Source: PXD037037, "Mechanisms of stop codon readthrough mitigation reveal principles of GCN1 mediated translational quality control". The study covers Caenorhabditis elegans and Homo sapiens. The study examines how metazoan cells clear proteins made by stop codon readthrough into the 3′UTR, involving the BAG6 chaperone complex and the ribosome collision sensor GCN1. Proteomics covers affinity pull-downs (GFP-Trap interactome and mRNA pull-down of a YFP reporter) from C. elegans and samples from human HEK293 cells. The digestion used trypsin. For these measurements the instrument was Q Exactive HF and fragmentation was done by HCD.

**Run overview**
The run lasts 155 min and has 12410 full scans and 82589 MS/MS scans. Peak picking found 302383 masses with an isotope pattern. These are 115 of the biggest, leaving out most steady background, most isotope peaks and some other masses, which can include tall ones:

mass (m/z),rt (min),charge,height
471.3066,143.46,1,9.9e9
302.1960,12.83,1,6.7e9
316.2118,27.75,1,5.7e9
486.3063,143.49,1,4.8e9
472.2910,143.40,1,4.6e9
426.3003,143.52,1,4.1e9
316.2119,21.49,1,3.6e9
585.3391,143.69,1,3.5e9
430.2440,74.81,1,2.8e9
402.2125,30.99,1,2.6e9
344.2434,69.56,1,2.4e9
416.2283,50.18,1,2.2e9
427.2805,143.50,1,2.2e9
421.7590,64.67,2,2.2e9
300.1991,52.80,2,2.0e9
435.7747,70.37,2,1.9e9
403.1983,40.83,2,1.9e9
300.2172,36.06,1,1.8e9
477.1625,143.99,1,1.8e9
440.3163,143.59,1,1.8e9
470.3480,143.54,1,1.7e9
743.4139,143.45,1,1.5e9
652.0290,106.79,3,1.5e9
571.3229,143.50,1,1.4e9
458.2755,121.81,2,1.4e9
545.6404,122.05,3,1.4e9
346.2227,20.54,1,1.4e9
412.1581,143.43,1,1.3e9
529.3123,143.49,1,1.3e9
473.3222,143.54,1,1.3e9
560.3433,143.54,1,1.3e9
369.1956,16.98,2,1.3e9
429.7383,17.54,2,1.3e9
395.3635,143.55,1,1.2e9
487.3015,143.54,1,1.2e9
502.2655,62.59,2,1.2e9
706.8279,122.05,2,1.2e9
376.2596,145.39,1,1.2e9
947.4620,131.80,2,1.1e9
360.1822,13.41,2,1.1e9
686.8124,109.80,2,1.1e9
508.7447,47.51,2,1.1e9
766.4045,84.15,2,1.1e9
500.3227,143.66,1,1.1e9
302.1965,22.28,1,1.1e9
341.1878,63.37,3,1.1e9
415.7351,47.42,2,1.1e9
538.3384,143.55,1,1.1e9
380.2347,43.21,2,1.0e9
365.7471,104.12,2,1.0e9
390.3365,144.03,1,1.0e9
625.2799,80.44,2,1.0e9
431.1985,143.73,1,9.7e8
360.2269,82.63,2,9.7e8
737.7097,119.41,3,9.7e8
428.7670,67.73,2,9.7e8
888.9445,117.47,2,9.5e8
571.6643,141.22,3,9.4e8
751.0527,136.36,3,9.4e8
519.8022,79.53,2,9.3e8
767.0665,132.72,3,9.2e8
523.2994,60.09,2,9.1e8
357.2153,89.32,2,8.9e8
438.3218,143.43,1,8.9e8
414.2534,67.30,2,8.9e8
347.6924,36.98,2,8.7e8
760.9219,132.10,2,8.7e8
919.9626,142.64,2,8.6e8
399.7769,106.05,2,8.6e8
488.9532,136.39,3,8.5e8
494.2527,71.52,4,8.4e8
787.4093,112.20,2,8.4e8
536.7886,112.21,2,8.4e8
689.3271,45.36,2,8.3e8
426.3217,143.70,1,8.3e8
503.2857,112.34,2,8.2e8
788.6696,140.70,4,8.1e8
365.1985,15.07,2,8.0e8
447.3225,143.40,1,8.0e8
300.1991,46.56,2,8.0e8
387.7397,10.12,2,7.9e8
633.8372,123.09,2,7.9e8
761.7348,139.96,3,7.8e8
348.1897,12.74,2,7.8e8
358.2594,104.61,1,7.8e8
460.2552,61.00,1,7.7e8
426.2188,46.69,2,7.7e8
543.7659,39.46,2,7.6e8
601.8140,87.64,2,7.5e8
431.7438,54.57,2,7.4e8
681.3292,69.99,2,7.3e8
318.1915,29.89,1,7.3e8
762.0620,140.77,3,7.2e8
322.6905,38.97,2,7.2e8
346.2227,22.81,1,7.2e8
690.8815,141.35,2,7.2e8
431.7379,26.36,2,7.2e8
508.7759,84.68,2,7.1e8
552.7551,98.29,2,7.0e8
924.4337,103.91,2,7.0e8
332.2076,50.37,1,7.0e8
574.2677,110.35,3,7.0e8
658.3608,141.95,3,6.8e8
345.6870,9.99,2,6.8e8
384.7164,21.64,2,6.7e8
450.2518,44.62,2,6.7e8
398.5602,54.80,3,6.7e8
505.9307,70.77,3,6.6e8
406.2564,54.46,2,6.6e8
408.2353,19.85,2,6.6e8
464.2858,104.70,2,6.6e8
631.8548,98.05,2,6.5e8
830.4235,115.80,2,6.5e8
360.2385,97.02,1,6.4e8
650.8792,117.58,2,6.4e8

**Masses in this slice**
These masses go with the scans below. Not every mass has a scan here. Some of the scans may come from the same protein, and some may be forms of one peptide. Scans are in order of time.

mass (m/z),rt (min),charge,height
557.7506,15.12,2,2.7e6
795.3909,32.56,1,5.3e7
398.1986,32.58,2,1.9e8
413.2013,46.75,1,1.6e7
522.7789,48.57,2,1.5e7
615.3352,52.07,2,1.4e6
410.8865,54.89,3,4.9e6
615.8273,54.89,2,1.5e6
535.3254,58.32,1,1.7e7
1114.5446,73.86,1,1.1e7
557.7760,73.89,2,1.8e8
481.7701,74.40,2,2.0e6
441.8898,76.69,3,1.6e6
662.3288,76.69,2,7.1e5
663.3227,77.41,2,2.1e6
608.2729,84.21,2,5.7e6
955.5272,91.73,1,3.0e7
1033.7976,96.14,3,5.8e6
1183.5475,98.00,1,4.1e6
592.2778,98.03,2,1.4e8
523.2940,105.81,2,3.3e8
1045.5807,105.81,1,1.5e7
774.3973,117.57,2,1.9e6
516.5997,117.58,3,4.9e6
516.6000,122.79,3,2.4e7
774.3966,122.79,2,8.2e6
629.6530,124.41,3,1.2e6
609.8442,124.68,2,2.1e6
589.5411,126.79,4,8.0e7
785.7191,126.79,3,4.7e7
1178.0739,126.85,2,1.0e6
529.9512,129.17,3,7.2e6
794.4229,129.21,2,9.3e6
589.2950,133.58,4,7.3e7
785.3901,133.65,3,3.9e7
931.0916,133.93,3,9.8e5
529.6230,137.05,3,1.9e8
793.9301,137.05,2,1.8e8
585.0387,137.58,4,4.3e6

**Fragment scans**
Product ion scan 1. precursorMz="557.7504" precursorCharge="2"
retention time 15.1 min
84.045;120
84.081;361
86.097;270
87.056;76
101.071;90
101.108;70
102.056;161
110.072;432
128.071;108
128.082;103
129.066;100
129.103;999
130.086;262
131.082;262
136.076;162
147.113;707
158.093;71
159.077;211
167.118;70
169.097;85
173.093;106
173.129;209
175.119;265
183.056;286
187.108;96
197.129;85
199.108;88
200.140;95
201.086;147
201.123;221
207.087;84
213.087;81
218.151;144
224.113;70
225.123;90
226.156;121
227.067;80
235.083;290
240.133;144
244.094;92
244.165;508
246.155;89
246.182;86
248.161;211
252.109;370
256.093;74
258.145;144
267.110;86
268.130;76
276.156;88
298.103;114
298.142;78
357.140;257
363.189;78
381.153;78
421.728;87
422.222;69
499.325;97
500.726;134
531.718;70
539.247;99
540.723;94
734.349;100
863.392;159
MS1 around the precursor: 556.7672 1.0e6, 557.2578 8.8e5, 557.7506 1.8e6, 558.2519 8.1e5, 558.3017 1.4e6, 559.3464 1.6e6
Proposed peptide: NHENFDNPK - very high
Assigned peaks:
| m/z | ion |
|---|---|
| 84.05 | imm. E-H2O |
| 84.08 | imm. K-NH3 |
| 87.06 | a1 |
| 101.11 | imm. K |
| 102.06 | imm. E |
| 110.07 | imm. H |
| 129.10 | y1-H2O |
| 130.09 | y1-NH3 |
| 147.11 | y1 |
| 224.11 | a2 |
| 226.16 | y2-H2O |
| 235.08 | b2-NH3 |
| 244.17 | y2 |
| 252.11 | b2 |
| 381.15 | b3 |
| 500.73 | y8^2 |
| 734.35 | y6 |
| 863.39 | y7 |

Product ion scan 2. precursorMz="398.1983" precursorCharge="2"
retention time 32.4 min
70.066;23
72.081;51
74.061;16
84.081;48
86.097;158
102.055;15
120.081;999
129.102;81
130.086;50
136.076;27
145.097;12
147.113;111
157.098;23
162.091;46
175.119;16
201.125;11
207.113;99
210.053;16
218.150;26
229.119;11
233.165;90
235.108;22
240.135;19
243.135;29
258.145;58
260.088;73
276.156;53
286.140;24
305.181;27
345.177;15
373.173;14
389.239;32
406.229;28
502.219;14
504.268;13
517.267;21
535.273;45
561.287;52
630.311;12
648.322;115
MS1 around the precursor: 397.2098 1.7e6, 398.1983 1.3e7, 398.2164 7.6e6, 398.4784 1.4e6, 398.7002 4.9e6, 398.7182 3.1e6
Proposed peptide: FSGDLEK - very high
Assigned peaks:
| m/z | ion |
|---|---|
| 84.08 | imm. K-NH3 |
| 86.10 | imm. L/I |
| 102.06 | imm. E |
| 120.08 | imm. F |
| 129.10 | y1-H2O |
| 130.09 | y1-NH3 |
| 147.11 | y1 |
| 201.13 | internal DL-CO |
| 207.11 | a2 |
| 229.12 | internal DL |
| 235.11 | b2 |
| 243.14 | internal LE |
| 258.15 | y2-H2O |
| 260.09 | internal SGD |
| 276.16 | y2 |
| 286.14 | internal GDL |
| 373.17 | internal SGDL |
| 389.24 | y3 |
| 504.27 | y4 |
| 561.29 | y5 |
| 630.31 | y6-H2O |
| 648.32 | y6 |

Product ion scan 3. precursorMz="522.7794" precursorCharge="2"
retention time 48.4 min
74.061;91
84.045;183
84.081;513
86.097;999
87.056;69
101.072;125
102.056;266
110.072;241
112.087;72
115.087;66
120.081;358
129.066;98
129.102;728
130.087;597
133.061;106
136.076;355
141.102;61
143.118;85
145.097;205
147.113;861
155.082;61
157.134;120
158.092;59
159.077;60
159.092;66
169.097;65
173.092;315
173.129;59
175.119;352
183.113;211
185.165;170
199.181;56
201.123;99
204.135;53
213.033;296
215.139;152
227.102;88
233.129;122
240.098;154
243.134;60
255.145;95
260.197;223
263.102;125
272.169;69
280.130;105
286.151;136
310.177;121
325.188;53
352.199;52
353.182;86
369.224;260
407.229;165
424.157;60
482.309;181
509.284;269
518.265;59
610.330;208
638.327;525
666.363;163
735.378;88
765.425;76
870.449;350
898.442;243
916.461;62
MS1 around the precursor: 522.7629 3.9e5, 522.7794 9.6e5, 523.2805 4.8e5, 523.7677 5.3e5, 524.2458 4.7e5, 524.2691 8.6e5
Proposed peptide: [Gln->pyro-Glu]-QQLREPYK - very high
Assigned peaks:
| m/z | ion |
|---|---|
| 84.05 | a1 |
| 84.08 | imm. K-NH3 |
| 86.10 | imm. L/I |
| 101.07 | imm. Q |
| 102.06 | imm. E |
| 112.09 | imm. R-NH3 |
| 129.10 | y1-H2O |
| 130.09 | y1-NH3 |
| 136.08 | imm. Y |
| 147.11 | y1 |
| 240.10 | b2 |
| 255.15 | b4^2 |
| 310.18 | y2 |
| 325.19 | a3 |
| 353.18 | b3 |
| 407.23 | y3 |
| 509.28 | b4 |
| 518.27 | y4-H2O |
| 610.33 | a5 |
| 638.33 | b5 |
| 735.38 | b6 |
| 870.45 | a7 |
| 898.44 | b7 |

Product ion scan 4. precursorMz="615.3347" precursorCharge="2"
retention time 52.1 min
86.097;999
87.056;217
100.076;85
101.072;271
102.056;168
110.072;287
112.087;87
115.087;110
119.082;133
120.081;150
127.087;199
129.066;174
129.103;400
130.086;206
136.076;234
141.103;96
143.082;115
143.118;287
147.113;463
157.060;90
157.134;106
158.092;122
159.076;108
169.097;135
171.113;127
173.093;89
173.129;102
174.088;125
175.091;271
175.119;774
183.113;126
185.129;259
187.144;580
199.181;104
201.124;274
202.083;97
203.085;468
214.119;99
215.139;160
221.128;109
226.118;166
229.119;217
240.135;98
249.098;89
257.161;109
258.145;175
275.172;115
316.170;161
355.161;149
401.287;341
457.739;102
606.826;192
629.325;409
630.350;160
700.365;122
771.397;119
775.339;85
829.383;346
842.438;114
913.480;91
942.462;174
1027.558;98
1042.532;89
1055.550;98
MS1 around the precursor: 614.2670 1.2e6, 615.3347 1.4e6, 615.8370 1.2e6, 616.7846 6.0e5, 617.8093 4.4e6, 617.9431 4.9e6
Proposed peptide: GLGTRDNDLIR - moderate
Assigned peaks:
| m/z | ion |
|---|---|
| 86.10 | imm. L/I |
| 87.06 | imm. N |
| 112.09 | imm. R-NH3 |
| 143.12 | a2 |
| 158.09 | y1-NH3 |
| 171.11 | b2 |
| 175.12 | y1 |
| 401.29 | y3 |
| 606.83 | precursor-NH3^2 |
| 829.38 | b8 |
| 942.46 | b9 |
| 1027.56 | a10 |
| 1042.53 | y9-NH3 |
| 1055.55 | b10 |

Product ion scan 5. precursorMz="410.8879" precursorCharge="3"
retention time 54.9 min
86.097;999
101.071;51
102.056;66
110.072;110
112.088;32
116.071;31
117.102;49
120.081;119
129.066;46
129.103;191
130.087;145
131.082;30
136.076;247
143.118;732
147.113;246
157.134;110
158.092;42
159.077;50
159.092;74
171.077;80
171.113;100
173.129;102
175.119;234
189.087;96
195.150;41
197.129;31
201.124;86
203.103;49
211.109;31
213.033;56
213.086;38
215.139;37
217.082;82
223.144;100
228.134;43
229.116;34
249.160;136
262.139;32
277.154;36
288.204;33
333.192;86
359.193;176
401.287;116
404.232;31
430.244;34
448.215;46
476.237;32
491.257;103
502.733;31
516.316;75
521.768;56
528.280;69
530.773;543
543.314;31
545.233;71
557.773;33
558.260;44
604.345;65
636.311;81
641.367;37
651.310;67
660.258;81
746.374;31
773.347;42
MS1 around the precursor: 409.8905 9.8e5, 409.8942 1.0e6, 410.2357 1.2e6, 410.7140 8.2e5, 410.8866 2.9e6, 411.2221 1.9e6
Proposed peptide: GLGTRDN[Deamidated]DLIR - high
Assigned peaks:
| m/z | ion |
|---|---|
| 86.10 | imm. L/I |
| 112.09 | imm. R-NH3 |
| 131.08 | internal GT-CO |
| 143.12 | a2 |
| 158.09 | y1-NH3 |
| 159.08 | internal GT |
| 171.11 | b2 |
| 175.12 | y1 |
| 228.13 | b3 |
| 288.20 | y2 |
| 401.29 | y3 |
| 516.32 | y4 |
| 521.77 | y9-H2O^2 |
| 530.77 | y9^2 |
| 746.37 | y6 |

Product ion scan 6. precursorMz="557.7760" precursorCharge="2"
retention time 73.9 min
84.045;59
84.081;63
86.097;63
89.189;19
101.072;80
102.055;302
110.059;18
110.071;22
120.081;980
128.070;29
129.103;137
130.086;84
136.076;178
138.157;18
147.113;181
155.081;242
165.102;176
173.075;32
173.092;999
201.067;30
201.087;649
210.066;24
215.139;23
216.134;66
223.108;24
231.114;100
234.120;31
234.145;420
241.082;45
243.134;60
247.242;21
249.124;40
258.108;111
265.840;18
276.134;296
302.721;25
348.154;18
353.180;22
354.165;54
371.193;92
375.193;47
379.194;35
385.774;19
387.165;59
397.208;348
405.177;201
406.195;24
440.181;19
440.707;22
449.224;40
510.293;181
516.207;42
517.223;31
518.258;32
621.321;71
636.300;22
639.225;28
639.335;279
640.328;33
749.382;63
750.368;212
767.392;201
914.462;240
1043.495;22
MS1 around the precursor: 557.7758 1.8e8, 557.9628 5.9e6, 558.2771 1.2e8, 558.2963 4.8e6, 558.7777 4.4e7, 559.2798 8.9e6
Proposed peptide: AEFQELYSK - very high
Assigned peaks:
| m/z | ion |
|---|---|
| 84.05 | imm. E-H2O |
| 84.08 | imm. K-NH3 |
| 86.10 | imm. L/I |
| 101.07 | imm. Q |
| 102.06 | imm. E |
| 120.08 | imm. F |
| 129.10 | y1-H2O |
| 130.09 | y1-NH3 |
| 136.08 | imm. Y |
| 147.11 | y1 |
| 173.09 | a2 |
| 201.09 | b2 |
| 215.14 | internal EL-CO |
| 216.13 | y2-H2O |
| 234.15 | y2 |
| 243.13 | internal EL |
| 258.11 | internal QE |
| 276.13 | internal FQ |
| 348.15 | b3 |
| 353.18 | internal QEL-H2O |
| 371.19 | internal QEL |
| 375.19 | y6-H2O^2 |
| 379.19 | y3-H2O |
| 387.17 | internal EFQ-H2O |
| 397.21 | y3 |
| 405.18 | internal EFQ |
| 406.20 | internal ELY |
| 449.22 | y7-NH3^2 |
| 510.29 | y4 |
| 518.26 | internal FQEL |
| 621.32 | y5-H2O |
| 639.34 | y5 |
| 749.38 | y6-H2O |
| 750.37 | y6-NH3 |
| 767.39 | y6 |
| 914.46 | y7 |
| 1043.50 | y8 |

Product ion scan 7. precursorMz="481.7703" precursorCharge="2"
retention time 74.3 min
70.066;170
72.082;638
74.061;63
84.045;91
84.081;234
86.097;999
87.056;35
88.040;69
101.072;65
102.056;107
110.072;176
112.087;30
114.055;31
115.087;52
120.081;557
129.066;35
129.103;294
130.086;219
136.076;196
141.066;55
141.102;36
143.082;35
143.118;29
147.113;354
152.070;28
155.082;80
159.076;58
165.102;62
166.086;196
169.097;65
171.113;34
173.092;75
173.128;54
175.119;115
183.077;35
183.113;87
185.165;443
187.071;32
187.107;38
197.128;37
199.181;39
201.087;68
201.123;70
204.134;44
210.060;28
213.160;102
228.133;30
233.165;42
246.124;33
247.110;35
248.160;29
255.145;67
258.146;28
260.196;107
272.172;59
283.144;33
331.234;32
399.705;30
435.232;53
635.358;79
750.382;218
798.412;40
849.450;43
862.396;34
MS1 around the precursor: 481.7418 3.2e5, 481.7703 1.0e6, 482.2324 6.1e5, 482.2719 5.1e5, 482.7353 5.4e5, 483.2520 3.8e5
Proposed peptide: LVDSIYPR - moderate
Assigned peaks:
| m/z | ion |
|---|---|
| 70.07 | imm. P |
| 72.08 | imm. V |
| 86.10 | imm. L/I |
| 88.04 | imm. D |
| 112.09 | imm. R-NH3 |
| 136.08 | imm. Y |
| 173.13 | internal SI-CO |
| 175.12 | y1 |
| 183.11 | internal SI-H2O |
| 185.17 | a2 |
| 201.12 | internal SI |
| 213.16 | b2 |
| 255.15 | y2-NH3 |
| 272.17 | y2 |
| 435.23 | y3 |
| 635.36 | y5 |
| 750.38 | y6 |
| 849.45 | y7 |

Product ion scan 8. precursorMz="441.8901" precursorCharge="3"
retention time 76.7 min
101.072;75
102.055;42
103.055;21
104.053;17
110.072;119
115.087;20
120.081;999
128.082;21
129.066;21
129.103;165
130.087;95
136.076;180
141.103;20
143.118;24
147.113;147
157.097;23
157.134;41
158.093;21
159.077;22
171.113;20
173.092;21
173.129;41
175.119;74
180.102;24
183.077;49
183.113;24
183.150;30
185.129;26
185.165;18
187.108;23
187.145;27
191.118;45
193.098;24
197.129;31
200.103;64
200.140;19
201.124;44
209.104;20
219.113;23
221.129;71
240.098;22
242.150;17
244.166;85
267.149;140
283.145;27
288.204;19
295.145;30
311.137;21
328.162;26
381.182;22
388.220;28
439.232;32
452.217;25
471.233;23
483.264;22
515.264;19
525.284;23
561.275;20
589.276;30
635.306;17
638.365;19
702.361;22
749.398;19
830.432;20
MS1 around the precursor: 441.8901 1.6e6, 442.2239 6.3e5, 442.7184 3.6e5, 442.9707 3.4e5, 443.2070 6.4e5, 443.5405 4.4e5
Proposed peptide: FFAQQLHASM[Oxidation]K - very high
Assigned peaks:
| m/z | ion |
|---|---|
| 101.07 | imm. Q |
| 104.05 | imm. M |
| 110.07 | imm. H |
| 120.08 | imm. F |
| 129.10 | y1-H2O |
| 130.09 | y1-NH3 |
| 147.11 | y1 |
| 159.08 | internal AS |
| 191.12 | internal FA-CO |
| 200.10 | internal AQ |
| 209.10 | internal HA |
| 219.11 | internal FA |
| 242.15 | internal QL |
| 267.15 | a2 |
| 295.15 | b2 |
| 328.16 | internal AQQ |
| 381.18 | y3 |
| 388.22 | y4-CH4SO |
| 452.22 | y4 |
| 471.23 | y8-NH3^2 |
| 483.26 | y9-CH4SO^2 |
| 515.26 | y9^2 |
| 589.28 | y5 |
| 638.37 | y6-CH4SO |
| 702.36 | y6 |

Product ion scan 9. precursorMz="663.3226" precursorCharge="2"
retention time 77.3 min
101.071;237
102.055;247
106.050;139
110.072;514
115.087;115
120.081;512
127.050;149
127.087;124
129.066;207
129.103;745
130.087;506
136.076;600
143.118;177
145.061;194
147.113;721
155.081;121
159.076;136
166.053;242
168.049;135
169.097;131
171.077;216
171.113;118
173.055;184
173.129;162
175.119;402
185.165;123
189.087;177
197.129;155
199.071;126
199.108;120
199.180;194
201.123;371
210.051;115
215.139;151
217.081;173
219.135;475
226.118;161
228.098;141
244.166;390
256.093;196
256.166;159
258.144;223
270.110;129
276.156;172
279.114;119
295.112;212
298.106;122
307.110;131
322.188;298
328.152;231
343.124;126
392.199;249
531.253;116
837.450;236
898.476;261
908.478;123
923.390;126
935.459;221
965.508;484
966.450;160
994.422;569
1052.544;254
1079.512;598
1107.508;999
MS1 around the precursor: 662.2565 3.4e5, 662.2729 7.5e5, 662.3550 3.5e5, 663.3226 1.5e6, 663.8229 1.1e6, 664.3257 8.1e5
Proposed peptide: GDTSGAYRDALLS - very high
Assigned peaks:
| m/z | ion |
|---|---|
| 106.05 | y1 |
| 136.08 | imm. Y |
| 145.06 | a2 |
| 173.06 | b2 |
| 201.12 | y2-H2O |
| 219.14 | y2 |
| 256.09 | b3-H2O |
| 343.12 | b4-H2O |
| 837.45 | y7 |
| 908.48 | y8 |
| 923.39 | b9 |
| 965.51 | y9 |
| 994.42 | b10 |
| 1052.54 | y10 |
| 1079.51 | a11 |
| 1107.51 | b11 |

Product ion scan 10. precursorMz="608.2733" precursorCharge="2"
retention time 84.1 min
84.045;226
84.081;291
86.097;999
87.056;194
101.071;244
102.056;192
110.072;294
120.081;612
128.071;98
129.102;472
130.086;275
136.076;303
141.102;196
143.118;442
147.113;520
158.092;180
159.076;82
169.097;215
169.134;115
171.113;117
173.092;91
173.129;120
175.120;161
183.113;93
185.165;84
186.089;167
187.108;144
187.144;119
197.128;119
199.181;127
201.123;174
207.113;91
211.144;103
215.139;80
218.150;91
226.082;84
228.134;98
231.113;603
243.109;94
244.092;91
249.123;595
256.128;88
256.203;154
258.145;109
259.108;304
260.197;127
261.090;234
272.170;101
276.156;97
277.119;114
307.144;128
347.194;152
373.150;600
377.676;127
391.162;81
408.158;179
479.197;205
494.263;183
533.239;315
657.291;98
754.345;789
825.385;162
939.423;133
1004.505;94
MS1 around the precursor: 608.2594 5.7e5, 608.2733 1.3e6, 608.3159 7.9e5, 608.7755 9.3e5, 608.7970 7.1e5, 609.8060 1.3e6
Proposed peptide: EFNAPM[Dioxidation]FAEK - high
Assigned peaks:
| m/z | ion |
|---|---|
| 84.05 | imm. E-H2O |
| 84.08 | imm. K-NH3 |
| 87.06 | imm. N |
| 102.06 | a1 |
| 120.08 | imm. F |
| 129.10 | y1-H2O |
| 130.09 | y1-NH3 |
| 147.11 | y1 |
| 249.12 | a2 |
| 258.15 | y2-H2O |
| 259.11 | b2-H2O |
| 276.16 | y2 |
| 277.12 | b2 |
| 347.19 | y3 |
| 373.15 | b3-H2O |
| 377.68 | y6^2 |
| 391.16 | b3 |
| 408.16 | internal PM[Dioxidation]F |
| 479.20 | internal APM[Dioxidation]F |
| 494.26 | y4 |
| 657.29 | y5 |
| 754.35 | y6 |
| 825.39 | y7 |
| 939.42 | y8 |

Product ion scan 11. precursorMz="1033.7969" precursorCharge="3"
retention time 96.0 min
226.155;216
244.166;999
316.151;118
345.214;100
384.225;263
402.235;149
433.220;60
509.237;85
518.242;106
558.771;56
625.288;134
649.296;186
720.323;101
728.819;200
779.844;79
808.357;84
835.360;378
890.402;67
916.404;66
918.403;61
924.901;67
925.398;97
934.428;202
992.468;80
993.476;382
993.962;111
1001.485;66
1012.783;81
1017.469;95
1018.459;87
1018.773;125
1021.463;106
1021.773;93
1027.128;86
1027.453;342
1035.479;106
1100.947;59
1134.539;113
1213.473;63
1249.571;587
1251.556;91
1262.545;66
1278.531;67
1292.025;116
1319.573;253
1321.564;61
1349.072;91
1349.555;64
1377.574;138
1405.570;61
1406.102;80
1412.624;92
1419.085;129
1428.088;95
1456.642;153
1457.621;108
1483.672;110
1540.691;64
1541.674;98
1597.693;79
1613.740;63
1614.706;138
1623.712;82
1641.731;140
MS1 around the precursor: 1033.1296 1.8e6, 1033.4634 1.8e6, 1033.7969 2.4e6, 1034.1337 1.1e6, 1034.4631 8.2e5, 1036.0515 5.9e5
Proposed peptide: no peptide assigned

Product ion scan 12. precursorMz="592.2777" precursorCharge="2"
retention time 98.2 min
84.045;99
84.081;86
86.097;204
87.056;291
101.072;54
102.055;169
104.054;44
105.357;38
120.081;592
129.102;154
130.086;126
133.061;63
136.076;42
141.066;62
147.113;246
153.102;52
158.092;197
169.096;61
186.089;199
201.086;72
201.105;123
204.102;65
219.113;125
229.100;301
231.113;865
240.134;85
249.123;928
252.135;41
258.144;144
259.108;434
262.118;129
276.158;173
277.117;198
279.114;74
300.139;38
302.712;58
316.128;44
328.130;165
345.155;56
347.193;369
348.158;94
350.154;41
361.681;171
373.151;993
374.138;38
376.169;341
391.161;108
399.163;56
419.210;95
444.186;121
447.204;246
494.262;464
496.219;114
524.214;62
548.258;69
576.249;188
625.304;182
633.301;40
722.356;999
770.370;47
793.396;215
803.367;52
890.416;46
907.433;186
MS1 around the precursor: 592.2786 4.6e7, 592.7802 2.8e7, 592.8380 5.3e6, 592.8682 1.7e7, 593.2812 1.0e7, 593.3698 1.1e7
Compared with scan 10, the neutral mass is about 31.99 Da lighter. Shared peaks include that scan's b2, b3, y1, y2, y3 and y4. Shifted by that mass, divided by the ion's charge: scan 10's y5 to 625.30, y6 to 722.36, y6^2 to 361.68, y7 to 793.40, y8 to 907.43.
Proposed peptide: EFNAPMFAEK - very high
Assigned peaks:
| m/z | ion |
|---|---|
| 84.05 | imm. E-H2O |
| 84.08 | imm. K-NH3 |
| 87.06 | imm. N |
| 102.06 | a1 |
| 104.05 | imm. M |
| 120.08 | imm. F |
| 129.10 | y1-H2O |
| 130.09 | y1-NH3 |
| 147.11 | y1 |
| 158.09 | internal NA-CO |
| 169.10 | internal AP |
| 186.09 | internal NA |
| 201.09 | internal AE |
| 201.11 | internal PM-CO |
| 219.11 | internal FA |
| 229.10 | internal PM |
| 249.12 | a2 |
| 258.14 | y2-H2O |
| 259.11 | b2-H2O |
| 262.12 | internal FN |
| 276.16 | y2 |
| 277.12 | b2 |
| 279.11 | internal MF |
| 300.14 | internal APM |
| 347.19 | y3 |
| 348.16 | internal FAE |
| 350.15 | internal MFA |
| 361.68 | y6^2 |
| 373.15 | b3-H2O |
| 374.14 | b3-NH3 |
| 376.17 | internal PMF |
| 391.16 | b3 |
| 444.19 | b4-H2O |
| 447.20 | internal APMF |
| 494.26 | y4 |
| 576.25 | internal PMFAE |
| 625.30 | y5 |
| 722.36 | y6 |
| 793.40 | y7 |
| 890.42 | y8-NH3 |
| 907.43 | y8 |

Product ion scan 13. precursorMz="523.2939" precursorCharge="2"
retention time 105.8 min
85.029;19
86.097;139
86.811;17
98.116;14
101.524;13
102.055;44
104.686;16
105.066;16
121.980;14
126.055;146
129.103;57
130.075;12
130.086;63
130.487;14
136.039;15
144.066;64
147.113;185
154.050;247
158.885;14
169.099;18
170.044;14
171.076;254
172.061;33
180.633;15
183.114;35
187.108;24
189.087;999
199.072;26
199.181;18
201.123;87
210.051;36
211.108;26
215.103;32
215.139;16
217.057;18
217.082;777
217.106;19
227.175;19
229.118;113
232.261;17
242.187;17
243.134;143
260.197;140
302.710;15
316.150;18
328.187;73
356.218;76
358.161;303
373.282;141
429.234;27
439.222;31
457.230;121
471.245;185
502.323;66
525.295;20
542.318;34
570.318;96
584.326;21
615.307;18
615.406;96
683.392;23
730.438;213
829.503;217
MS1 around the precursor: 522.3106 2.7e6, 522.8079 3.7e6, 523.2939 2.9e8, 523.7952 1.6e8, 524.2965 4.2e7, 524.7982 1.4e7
Proposed peptide: SEVDLELIK - very high
Assigned peaks:
| m/z | ion |
|---|---|
| 86.10 | imm. L/I |
| 102.06 | imm. E |
| 129.10 | y1-H2O |
| 130.09 | y1-NH3 |
| 147.11 | y1 |
| 187.11 | internal VD-CO |
| 189.09 | a2 |
| 199.07 | b2-H2O |
| 199.18 | internal LI-CO |
| 201.12 | internal EV-CO |
| 211.11 | internal EV-H2O |
| 215.10 | internal VD |
| 215.14 | internal LE-CO |
| 217.08 | b2 |
| 227.18 | internal LI |
| 229.12 | internal EV |
| 242.19 | y2-H2O |
| 243.13 | internal LE |
| 260.20 | y2 |
| 316.15 | b3 |
| 328.19 | internal VDL |
| 356.22 | internal LEL |
| 358.16 | internal DLE |
| 373.28 | y3 |
| 457.23 | internal EVDL |
| 471.25 | internal DLEL |
| 502.32 | y4 |
| 615.41 | y5 |
| 730.44 | y6 |
| 829.50 | y7 |

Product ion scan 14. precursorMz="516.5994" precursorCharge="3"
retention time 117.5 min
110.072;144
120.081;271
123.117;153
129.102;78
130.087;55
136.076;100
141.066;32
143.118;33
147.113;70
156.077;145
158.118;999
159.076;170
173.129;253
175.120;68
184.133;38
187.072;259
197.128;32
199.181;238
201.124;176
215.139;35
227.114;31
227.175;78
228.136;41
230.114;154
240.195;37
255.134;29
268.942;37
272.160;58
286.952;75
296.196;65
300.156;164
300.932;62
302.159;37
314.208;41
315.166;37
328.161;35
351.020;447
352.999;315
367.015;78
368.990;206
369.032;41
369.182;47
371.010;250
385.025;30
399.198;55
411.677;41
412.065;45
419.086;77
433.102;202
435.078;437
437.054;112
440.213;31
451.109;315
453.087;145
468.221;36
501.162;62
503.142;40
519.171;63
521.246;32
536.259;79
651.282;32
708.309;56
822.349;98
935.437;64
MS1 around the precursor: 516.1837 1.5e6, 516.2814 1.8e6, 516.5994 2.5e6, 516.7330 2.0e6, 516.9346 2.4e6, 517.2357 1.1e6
Proposed peptide: DALLSIINGN[Deamidated]HATAH - high
Assigned peaks:
| m/z | ion |
|---|---|
| 110.07 | imm. H |
| 156.08 | y1 |
| 159.08 | a2 |
| 187.07 | b2 |
| 227.11 | y2 |
| 272.16 | a3 |
| 300.16 | b3 |
| 328.16 | y3 |
| 399.20 | y4 |
| 411.68 | y8^2 |
| 468.22 | y9^2 |
| 536.26 | y5 |
| 651.28 | y6 |
| 708.31 | y7 |
| 822.35 | y8 |
| 935.44 | y9 |

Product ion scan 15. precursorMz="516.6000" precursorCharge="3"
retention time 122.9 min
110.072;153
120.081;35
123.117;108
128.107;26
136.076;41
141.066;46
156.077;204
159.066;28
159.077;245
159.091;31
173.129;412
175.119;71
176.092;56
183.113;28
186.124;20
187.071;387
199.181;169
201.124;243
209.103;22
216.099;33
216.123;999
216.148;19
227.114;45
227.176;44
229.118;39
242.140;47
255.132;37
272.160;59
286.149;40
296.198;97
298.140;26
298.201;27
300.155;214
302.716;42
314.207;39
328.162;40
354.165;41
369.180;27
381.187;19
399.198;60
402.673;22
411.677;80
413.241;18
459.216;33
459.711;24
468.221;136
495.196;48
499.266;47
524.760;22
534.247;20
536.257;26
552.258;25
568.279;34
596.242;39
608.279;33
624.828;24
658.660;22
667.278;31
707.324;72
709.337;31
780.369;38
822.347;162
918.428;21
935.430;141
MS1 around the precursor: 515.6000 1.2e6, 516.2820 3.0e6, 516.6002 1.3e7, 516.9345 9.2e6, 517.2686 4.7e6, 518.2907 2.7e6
Same precursor as scan 14, but 5 min later. A modification may sit on another residue here, which would move the fragments between the two sites. Shared peaks include that scan's y2, y3, y4, y5, y8, y8^2, y9 and y9^2.
Proposed peptide: DALLSIIN[Deamidated]GNHATAH - very high
Assigned peaks:
| m/z | ion |
|---|---|
| 110.07 | imm. H |
| 156.08 | y1 |
| 159.08 | a2 |
| 173.13 | internal LS-CO |
| 183.11 | internal LS-H2O |
| 187.07 | b2 |
| 199.18 | internal LL-CO |
| 201.12 | internal LS |
| 209.10 | y2-H2O |
| 227.11 | y2 |
| 227.18 | internal LL |
| 229.12 | internal IN[Deamidated] |
| 272.16 | a3 |
| 296.20 | internal LLS-H2O |
| 300.16 | b3 |
| 314.21 | internal LLS |
| 328.16 | y3 |
| 354.17 | y7^2 |
| 381.19 | y4-H2O |
| 399.20 | y4 |
| 402.67 | y8-H2O^2 |
| 411.68 | y8^2 |
| 413.24 | b4 |
| 459.22 | y9-H2O^2 |
| 459.71 | y9-NH3^2 |
| 468.22 | y9^2 |
| 524.76 | y10^2 |
| 536.26 | y5 |
| 568.28 | y11^2 |
| 624.83 | y12^2 |
| 707.32 | y7 |
| 822.35 | y8 |
| 935.43 | y9 |

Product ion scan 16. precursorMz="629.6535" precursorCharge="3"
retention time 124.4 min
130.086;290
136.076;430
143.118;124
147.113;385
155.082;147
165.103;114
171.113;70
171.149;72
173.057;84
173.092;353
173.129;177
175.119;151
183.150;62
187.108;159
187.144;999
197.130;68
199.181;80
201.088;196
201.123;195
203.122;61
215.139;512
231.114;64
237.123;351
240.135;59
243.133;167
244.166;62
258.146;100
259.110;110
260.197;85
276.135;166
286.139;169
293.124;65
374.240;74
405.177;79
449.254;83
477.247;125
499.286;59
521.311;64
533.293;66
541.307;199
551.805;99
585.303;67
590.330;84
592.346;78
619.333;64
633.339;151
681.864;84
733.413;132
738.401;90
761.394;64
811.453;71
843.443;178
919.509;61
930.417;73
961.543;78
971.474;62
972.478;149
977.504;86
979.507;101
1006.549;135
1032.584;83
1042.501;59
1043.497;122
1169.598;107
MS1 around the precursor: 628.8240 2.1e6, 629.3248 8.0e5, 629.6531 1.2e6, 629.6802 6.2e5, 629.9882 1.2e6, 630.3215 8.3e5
Proposed peptide: AEFQELYSK[Carboxymethyl]SLADTVK - low
Assigned peaks:
| m/z | ion |
|---|---|
| 130.09 | y1-NH3 |
| 136.08 | imm. Y |
| 147.11 | y1 |
| 173.09 | a2 |
| 201.09 | b2 |
| 258.15 | y5-H2O^2 |
| 405.18 | internal EFQ |
| 533.29 | y5 |
| 585.30 | y10^2 |
| 633.34 | y11-NH3^2 |
| 733.41 | y7 |
| 761.39 | y13-H2O^2 |
| 919.51 | y8 |
| 1006.55 | y9 |
| 1169.60 | y10 |

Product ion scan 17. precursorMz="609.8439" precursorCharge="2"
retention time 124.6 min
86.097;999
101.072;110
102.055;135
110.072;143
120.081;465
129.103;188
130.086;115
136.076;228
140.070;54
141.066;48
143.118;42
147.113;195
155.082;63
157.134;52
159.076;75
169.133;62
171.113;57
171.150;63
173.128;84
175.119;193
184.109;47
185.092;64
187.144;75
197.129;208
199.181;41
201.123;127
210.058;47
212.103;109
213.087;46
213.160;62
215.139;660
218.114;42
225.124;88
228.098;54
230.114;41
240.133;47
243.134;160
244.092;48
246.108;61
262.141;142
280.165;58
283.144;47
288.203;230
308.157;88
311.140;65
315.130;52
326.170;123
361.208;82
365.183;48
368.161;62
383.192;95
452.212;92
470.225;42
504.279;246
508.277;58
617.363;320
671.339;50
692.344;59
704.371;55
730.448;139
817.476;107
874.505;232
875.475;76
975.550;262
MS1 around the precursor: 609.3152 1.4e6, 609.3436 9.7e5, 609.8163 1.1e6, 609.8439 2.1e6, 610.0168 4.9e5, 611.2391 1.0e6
Proposed peptide: ELTGSILSEIR as its M+1 isotope - very high
Assigned peaks:
| m/z | ion |
|---|---|
| 86.10 | imm. L/I |
| 102.06 | a1 |
| 141.07 | internal TG-H2O |
| 159.08 | internal TG |
| 173.13 | internal SI-CO |
| 175.12 | y1 |
| 201.12 | internal SI |
| 215.14 | a2 |
| 225.12 | b2-H2O |
| 228.10 | internal TGS-H2O |
| 243.13 | b2 |
| 246.11 | internal TGS |
| 288.20 | y2 |
| 326.17 | b3-H2O |
| 383.19 | b4-H2O |
| 470.23 | b5-H2O |
| 504.28 | y4 |
| 617.36 | y5 |
| 730.45 | y6 |
| 817.48 | y7 |
| 874.51 | y8 |
| 975.55 | y9 |

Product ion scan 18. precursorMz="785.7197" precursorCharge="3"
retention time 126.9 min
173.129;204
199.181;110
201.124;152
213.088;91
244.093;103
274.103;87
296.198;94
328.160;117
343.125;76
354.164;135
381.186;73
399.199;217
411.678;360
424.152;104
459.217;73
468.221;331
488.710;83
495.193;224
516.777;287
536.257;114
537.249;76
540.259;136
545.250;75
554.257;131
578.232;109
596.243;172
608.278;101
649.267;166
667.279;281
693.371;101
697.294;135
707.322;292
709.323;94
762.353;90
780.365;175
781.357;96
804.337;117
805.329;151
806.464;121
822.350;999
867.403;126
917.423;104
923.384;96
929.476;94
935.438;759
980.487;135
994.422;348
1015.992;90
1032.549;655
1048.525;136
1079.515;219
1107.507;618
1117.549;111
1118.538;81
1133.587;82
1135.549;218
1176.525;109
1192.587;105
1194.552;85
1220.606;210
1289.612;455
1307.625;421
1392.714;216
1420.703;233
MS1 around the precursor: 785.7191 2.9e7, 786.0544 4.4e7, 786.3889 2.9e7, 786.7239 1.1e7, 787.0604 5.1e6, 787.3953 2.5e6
Against scan 15, the neutral mass is about 807.36 Da heavier. The peaks in common include that scan's y4, y5, y7, y7^2, y8, y8^2, y9 and y9^2. Shifted by that mass: that scan's b2 to 994.42 (b10 here), b3 to 1107.51 (b11 here).
Proposed peptide: GDTSGAYRDALLSIIN[Deamidated]GNHATAH - very high
Assigned peaks:
| m/z | ion |
|---|---|
| 173.13 | internal LS-CO |
| 201.12 | internal LS |
| 274.10 | b3 |
| 328.16 | y3 |
| 343.13 | b4-H2O |
| 354.16 | y7^2 |
| 381.19 | y4-H2O |
| 399.20 | y4 |
| 411.68 | y8^2 |
| 459.22 | y9-H2O^2 |
| 468.22 | y9^2 |
| 488.71 | b10-H2O^2 |
| 536.26 | y5 |
| 545.25 | b11-H2O^2 |
| 554.26 | b11^2 |
| 707.32 | y7 |
| 804.34 | y8-H2O |
| 805.33 | y8-NH3 |
| 822.35 | y8 |
| 917.42 | y9-H2O |
| 923.38 | b9 |
| 935.44 | y9 |
| 994.42 | b10 |
| 1048.53 | y10 |
| 1079.52 | a11 |
| 1107.51 | b11 |
| 1117.55 | y11-H2O |
| 1135.55 | y11 |
| 1289.61 | b13-H2O |
| 1307.63 | b13 |
| 1392.71 | a14 |
| 1420.70 | b14 |

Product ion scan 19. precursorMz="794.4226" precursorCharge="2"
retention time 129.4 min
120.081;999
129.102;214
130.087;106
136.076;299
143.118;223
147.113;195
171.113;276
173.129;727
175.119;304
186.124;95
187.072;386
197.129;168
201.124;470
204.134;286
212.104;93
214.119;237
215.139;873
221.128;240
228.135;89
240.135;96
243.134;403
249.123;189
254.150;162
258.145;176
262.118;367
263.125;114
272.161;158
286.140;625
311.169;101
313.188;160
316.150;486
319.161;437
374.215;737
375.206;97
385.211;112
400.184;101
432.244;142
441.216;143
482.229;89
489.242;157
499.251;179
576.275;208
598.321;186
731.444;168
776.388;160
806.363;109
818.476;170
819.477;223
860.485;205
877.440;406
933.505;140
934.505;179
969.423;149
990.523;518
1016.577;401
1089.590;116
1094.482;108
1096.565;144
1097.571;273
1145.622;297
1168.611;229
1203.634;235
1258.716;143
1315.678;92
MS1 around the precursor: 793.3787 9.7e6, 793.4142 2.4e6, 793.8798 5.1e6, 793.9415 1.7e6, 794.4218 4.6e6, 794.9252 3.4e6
Proposed peptide: DAVVNVITSISN[Deamidated]AQR - high
Assigned peaks:
| m/z | ion |
|---|---|
| 175.12 | y1 |
| 187.07 | b2 |
| 258.15 | a3 |
| 286.14 | b3 |
| 313.19 | internal VVN |
| 316.15 | internal ISN[Deamidated] |
| 374.22 | y3 |
| 385.21 | b4 |
| 482.23 | b5-NH3 |
| 489.24 | y4 |
| 499.25 | b5 |
| 576.28 | y5 |
| 598.32 | b6 |
| 776.39 | y7 |
| 877.44 | y8 |
| 990.52 | y9 |
| 1089.59 | y10 |
| 1203.63 | y11 |

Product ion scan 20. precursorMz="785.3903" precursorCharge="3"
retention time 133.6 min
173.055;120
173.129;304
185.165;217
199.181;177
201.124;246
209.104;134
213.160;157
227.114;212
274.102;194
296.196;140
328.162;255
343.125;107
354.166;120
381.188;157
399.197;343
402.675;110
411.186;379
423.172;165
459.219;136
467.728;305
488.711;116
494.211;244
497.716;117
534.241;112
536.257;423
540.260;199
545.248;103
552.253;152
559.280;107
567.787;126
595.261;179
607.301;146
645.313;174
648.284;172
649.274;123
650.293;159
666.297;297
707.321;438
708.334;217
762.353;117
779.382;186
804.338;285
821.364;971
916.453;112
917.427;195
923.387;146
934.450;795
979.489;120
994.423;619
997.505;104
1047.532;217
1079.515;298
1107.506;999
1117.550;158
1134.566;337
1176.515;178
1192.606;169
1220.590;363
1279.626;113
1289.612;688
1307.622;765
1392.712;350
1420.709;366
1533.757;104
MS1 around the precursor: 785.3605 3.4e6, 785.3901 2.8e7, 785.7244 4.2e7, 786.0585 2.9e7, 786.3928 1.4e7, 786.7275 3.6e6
Against scan 18, this peptide measures about 0.99 Da lighter. Recurring here: that scan's b11, b13, b14, y3, y4, y5, y7 and y7^2. Shifted by that mass, divided by the ion's charge: that scan's y8 to 821.36, y8^2 to 411.19, y9 to 934.45, y9^2 to 467.73, y10 to 1047.53.
Proposed peptide: GDTSGAYRDALLSIINGNHATAH - very high
Assigned peaks:
| m/z | ion |
|---|---|
| 173.06 | b2 |
| 173.13 | internal LS-CO |
| 201.12 | internal LS |
| 209.10 | y2-H2O |
| 227.11 | y2 |
| 274.10 | b3 |
| 328.16 | y3 |
| 343.13 | b4-H2O |
| 354.17 | y7^2 |
| 381.19 | y4-H2O |
| 399.20 | y4 |
| 402.68 | y8-NH3^2 |
| 411.19 | y8^2 |
| 423.17 | internal NGNH |
| 459.22 | y9-NH3^2 |
| 467.73 | y9^2 |
| 488.71 | b10-H2O^2 |
| 497.72 | b10^2 |
| 536.26 | y5 |
| 545.25 | b11-H2O^2 |
| 567.79 | y11^2 |
| 645.31 | b13-H2O^2 |
| 707.32 | y7 |
| 779.38 | precursor-H2O^3 |
| 804.34 | y8-NH3 |
| 821.36 | y8 |
| 917.43 | y9-NH3 |
| 923.39 | b9 |
| 934.45 | y9 |
| 994.42 | b10 |
| 997.51 | y19^2 |
| 1047.53 | y10 |
| 1079.52 | a11 |
| 1107.51 | b11 |
| 1134.57 | y11 |
| 1220.59 | b12 |
| 1279.63 | a13 |
| 1289.61 | b13-H2O |
| 1307.62 | b13 |
| 1392.71 | a14 |
| 1420.71 | b14 |

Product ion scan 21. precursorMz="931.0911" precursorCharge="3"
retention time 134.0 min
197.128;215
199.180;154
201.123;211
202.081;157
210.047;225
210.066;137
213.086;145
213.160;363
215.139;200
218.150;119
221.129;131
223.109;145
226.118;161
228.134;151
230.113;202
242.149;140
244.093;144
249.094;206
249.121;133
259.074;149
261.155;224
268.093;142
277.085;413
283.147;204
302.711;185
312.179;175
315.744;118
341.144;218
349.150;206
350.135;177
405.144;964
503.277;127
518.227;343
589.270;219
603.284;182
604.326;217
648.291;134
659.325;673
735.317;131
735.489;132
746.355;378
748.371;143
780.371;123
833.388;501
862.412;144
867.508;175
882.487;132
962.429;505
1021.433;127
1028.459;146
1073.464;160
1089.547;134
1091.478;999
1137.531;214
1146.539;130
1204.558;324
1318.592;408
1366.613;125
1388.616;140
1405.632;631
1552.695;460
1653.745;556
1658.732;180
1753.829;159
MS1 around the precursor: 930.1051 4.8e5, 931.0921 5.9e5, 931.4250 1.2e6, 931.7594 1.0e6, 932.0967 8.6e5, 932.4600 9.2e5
Proposed peptide: M[Oxidation]EQLATDSFVTFSNIEESSPSYHR - very high
Assigned peaks:
| m/z | ion |
|---|---|
| 201.12 | internal VT |
| 202.08 | internal SN |
| 213.09 | b2-CH4SO |
| 221.13 | internal TF-CO |
| 228.13 | internal NI |
| 242.15 | internal QL |
| 249.09 | a2 |
| 249.12 | internal TF |
| 259.07 | b2-H2O |
| 277.09 | b2 |
| 312.18 | y2 |
| 341.14 | b3-CH4SO |
| 349.15 | internal FSN |
| 350.14 | internal DSF |
| 405.14 | b3 |
| 518.23 | b4 |
| 589.27 | b5 |
| 659.33 | y5 |
| 746.36 | y6 |
| 833.39 | y7 |
| 962.43 | y8 |
| 1021.43 | b9-H2O |
| 1073.46 | y9-H2O |
| 1091.48 | y9 |
| 1204.56 | y10 |
| 1318.59 | y11 |
| 1388.62 | y12-NH3 |
| 1405.63 | y12 |
| 1552.70 | y13 |
| 1653.75 | y14 |

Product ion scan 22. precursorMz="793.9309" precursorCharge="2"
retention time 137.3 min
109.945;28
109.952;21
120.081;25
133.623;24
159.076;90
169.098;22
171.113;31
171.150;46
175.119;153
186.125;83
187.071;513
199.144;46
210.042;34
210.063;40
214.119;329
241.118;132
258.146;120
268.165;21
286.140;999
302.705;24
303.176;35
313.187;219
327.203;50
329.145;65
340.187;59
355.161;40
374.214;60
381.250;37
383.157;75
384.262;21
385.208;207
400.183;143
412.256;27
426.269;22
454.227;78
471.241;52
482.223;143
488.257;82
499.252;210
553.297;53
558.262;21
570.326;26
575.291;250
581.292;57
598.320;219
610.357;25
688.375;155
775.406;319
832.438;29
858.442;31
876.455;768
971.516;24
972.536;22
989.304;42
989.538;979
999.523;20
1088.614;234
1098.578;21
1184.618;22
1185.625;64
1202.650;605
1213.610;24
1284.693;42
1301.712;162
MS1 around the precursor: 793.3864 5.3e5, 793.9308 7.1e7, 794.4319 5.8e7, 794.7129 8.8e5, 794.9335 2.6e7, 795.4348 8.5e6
Against scan 19, this peptide measures about 0.98 Da lighter. Recurring here: scan 19's b2, b3, b4, b5, b6, y1 and y3. Moved by the same mass: that scan's y4 to 488.26, y5 to 575.29, y7 to 775.41, y8 to 876.46, y9 to 989.54.
Proposed peptide: DAVVNVITSISNAQR - very high
Assigned peaks:
| m/z | ion |
|---|---|
| 159.08 | a2 |
| 171.11 | internal AV |
| 171.15 | internal VV-CO |
| 175.12 | y1 |
| 186.13 | internal VN-CO |
| 187.07 | b2 |
| 199.14 | internal VV |
| 214.12 | internal VN |
| 258.15 | a3 |
| 286.14 | b3 |
| 303.18 | y2 |
| 313.19 | internal VVN |
| 327.20 | internal NVI |
| 374.21 | y3 |
| 385.21 | b4 |
| 412.26 | internal VVNV |
| 426.27 | internal VNVI |
| 482.22 | b5-NH3 |
| 488.26 | y4 |
| 499.25 | b5 |
| 558.26 | y5-NH3 |
| 570.33 | a6 |
| 575.29 | y5 |
| 581.29 | b6-NH3 |
| 598.32 | b6 |
| 688.38 | y6 |
| 775.41 | y7 |
| 858.44 | y8-H2O |
| 876.46 | y8 |
| 989.54 | y9 |
| 1088.61 | y10 |
| 1185.63 | y11-NH3 |
| 1202.65 | y11 |
| 1301.71 | y12 |

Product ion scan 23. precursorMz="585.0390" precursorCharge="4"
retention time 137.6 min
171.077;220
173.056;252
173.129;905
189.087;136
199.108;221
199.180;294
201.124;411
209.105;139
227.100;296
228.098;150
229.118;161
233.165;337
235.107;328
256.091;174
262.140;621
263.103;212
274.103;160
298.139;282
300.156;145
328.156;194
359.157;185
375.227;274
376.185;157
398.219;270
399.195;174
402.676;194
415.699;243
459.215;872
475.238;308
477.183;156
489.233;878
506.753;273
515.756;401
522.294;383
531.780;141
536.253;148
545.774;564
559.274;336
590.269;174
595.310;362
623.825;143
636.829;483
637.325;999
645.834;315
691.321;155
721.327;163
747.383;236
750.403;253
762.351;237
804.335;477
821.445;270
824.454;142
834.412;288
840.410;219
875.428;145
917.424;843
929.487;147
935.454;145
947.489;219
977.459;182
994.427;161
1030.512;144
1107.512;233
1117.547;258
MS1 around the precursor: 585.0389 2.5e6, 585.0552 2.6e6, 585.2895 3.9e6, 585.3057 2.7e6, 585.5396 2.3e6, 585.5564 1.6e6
Proposed peptide: GDTSGAYRDALLSIIN[Ammonia-loss]GNHATAH - very low or GDTSGAYRDALLSIINGN[Ammonia-loss]HATAH - very low
Assigned peaks under the best match:
| m/z | ion |
|---|---|
| 173.06 | b2 |
| 209.11 | y2-H2O |
| 256.09 | b3-H2O |
| 274.10 | b3 |
| 300.16 | internal DAL |
| 328.16 | y3 |
| 399.20 | y4 |
| 402.68 | y8^2 |
| 459.22 | y9^2 |
| 506.75 | y10-H2O^2 |
| 515.76 | y10^2 |
| 536.25 | y5 |
| 559.27 | y11^2 |
| 804.34 | y8 |
| 917.42 | y9 |
| 994.43 | b10 |
| 1030.51 | y10 |
| 1107.51 | b11 |
| 1117.55 | y11 |

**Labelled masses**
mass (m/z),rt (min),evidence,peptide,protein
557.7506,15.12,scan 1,NHENFDNPK,ttc-17
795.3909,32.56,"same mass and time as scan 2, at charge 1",FSGDLEK,nex-1
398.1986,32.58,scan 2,FSGDLEK,nex-1
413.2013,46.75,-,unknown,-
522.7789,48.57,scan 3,[Gln->pyro-Glu]-QQLREPYK,nex-1
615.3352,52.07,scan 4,GLGTRDNDLIR (uncertain),"nex-1, if the peptide is right"
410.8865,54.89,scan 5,GLGTRDN[Deamidated]DLIR,nex-1
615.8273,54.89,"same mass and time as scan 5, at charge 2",GLGTRDN[Deamidated]DLIR,nex-1
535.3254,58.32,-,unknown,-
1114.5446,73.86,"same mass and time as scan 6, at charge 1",AEFQELYSK,nex-1
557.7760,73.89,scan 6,AEFQELYSK,nex-1
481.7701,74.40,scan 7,LVDSIYPR (uncertain),"efr-3, if the peptide is right"
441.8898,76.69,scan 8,FFAQQLHASM[Oxidation]K,nex-1
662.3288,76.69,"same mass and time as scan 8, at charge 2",FFAQQLHASM[Oxidation]K,nex-1
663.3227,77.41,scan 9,GDTSGAYRDALLS,nex-1
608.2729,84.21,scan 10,EFNAPM[Dioxidation]FAEK,nex-1
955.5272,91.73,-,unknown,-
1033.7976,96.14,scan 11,unknown,-
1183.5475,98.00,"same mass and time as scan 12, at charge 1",EFNAPMFAEK,nex-1
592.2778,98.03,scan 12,EFNAPMFAEK,nex-1
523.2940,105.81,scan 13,SEVDLELIK,nex-1
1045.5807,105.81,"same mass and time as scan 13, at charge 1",SEVDLELIK,nex-1
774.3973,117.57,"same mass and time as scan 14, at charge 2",DALLSIINGN[Deamidated]HATAH,nex-1
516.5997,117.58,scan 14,DALLSIINGN[Deamidated]HATAH,nex-1
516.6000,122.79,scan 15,DALLSIIN[Deamidated]GNHATAH,nex-1
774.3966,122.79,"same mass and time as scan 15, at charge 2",DALLSIIN[Deamidated]GNHATAH,nex-1
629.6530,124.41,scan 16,AEFQELYSK[Carboxymethyl]SLADTVK (only a guess),"nex-1, if the peptide is right"
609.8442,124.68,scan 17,ELTGSILSEIR as its M+1 isotope,efr-3
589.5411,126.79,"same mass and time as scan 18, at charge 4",GDTSGAYRDALLSIIN[Deamidated]GNHATAH,nex-1
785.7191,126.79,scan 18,GDTSGAYRDALLSIIN[Deamidated]GNHATAH,nex-1
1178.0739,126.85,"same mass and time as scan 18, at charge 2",GDTSGAYRDALLSIIN[Deamidated]GNHATAH,nex-1
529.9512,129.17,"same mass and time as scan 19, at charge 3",DAVVNVITSISN[Deamidated]AQR,nex-1
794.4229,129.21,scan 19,DAVVNVITSISN[Deamidated]AQR,nex-1
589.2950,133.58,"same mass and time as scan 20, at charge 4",GDTSGAYRDALLSIINGNHATAH,nex-1
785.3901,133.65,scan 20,GDTSGAYRDALLSIINGNHATAH,nex-1
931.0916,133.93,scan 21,M[Oxidation]EQLATDSFVTFSNIEESSPSYHR,efr-3
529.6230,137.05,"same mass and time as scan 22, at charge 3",DAVVNVITSISNAQR,nex-1
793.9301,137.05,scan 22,DAVVNVITSISNAQR,nex-1
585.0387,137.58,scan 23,GDTSGAYRDALLSIIN[Ammonia-loss]GNHATAH (only a guess),"nex-1, if the peptide is right"

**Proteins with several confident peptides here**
- Scans 2, 3, 5, 6, 8, 9, 10, 12, 13, 14, 15, 18, 19, 20 and 22: 11 peptides of Annexin (nex-1, G5EEA8). These scans cover residues 13-22, 33-55, 70-76, 248-269, 275-292 and 300-322 of its 322 residues. Scans 4, 16 and 23 may belong here too.
- Scans 17 and 21: 2 peptides of Protein EFR3 homolog (efr-3, Q09263). These scans cover residues 114-137 and 790-800 of its 859 residues. Scan 7 may belong here too.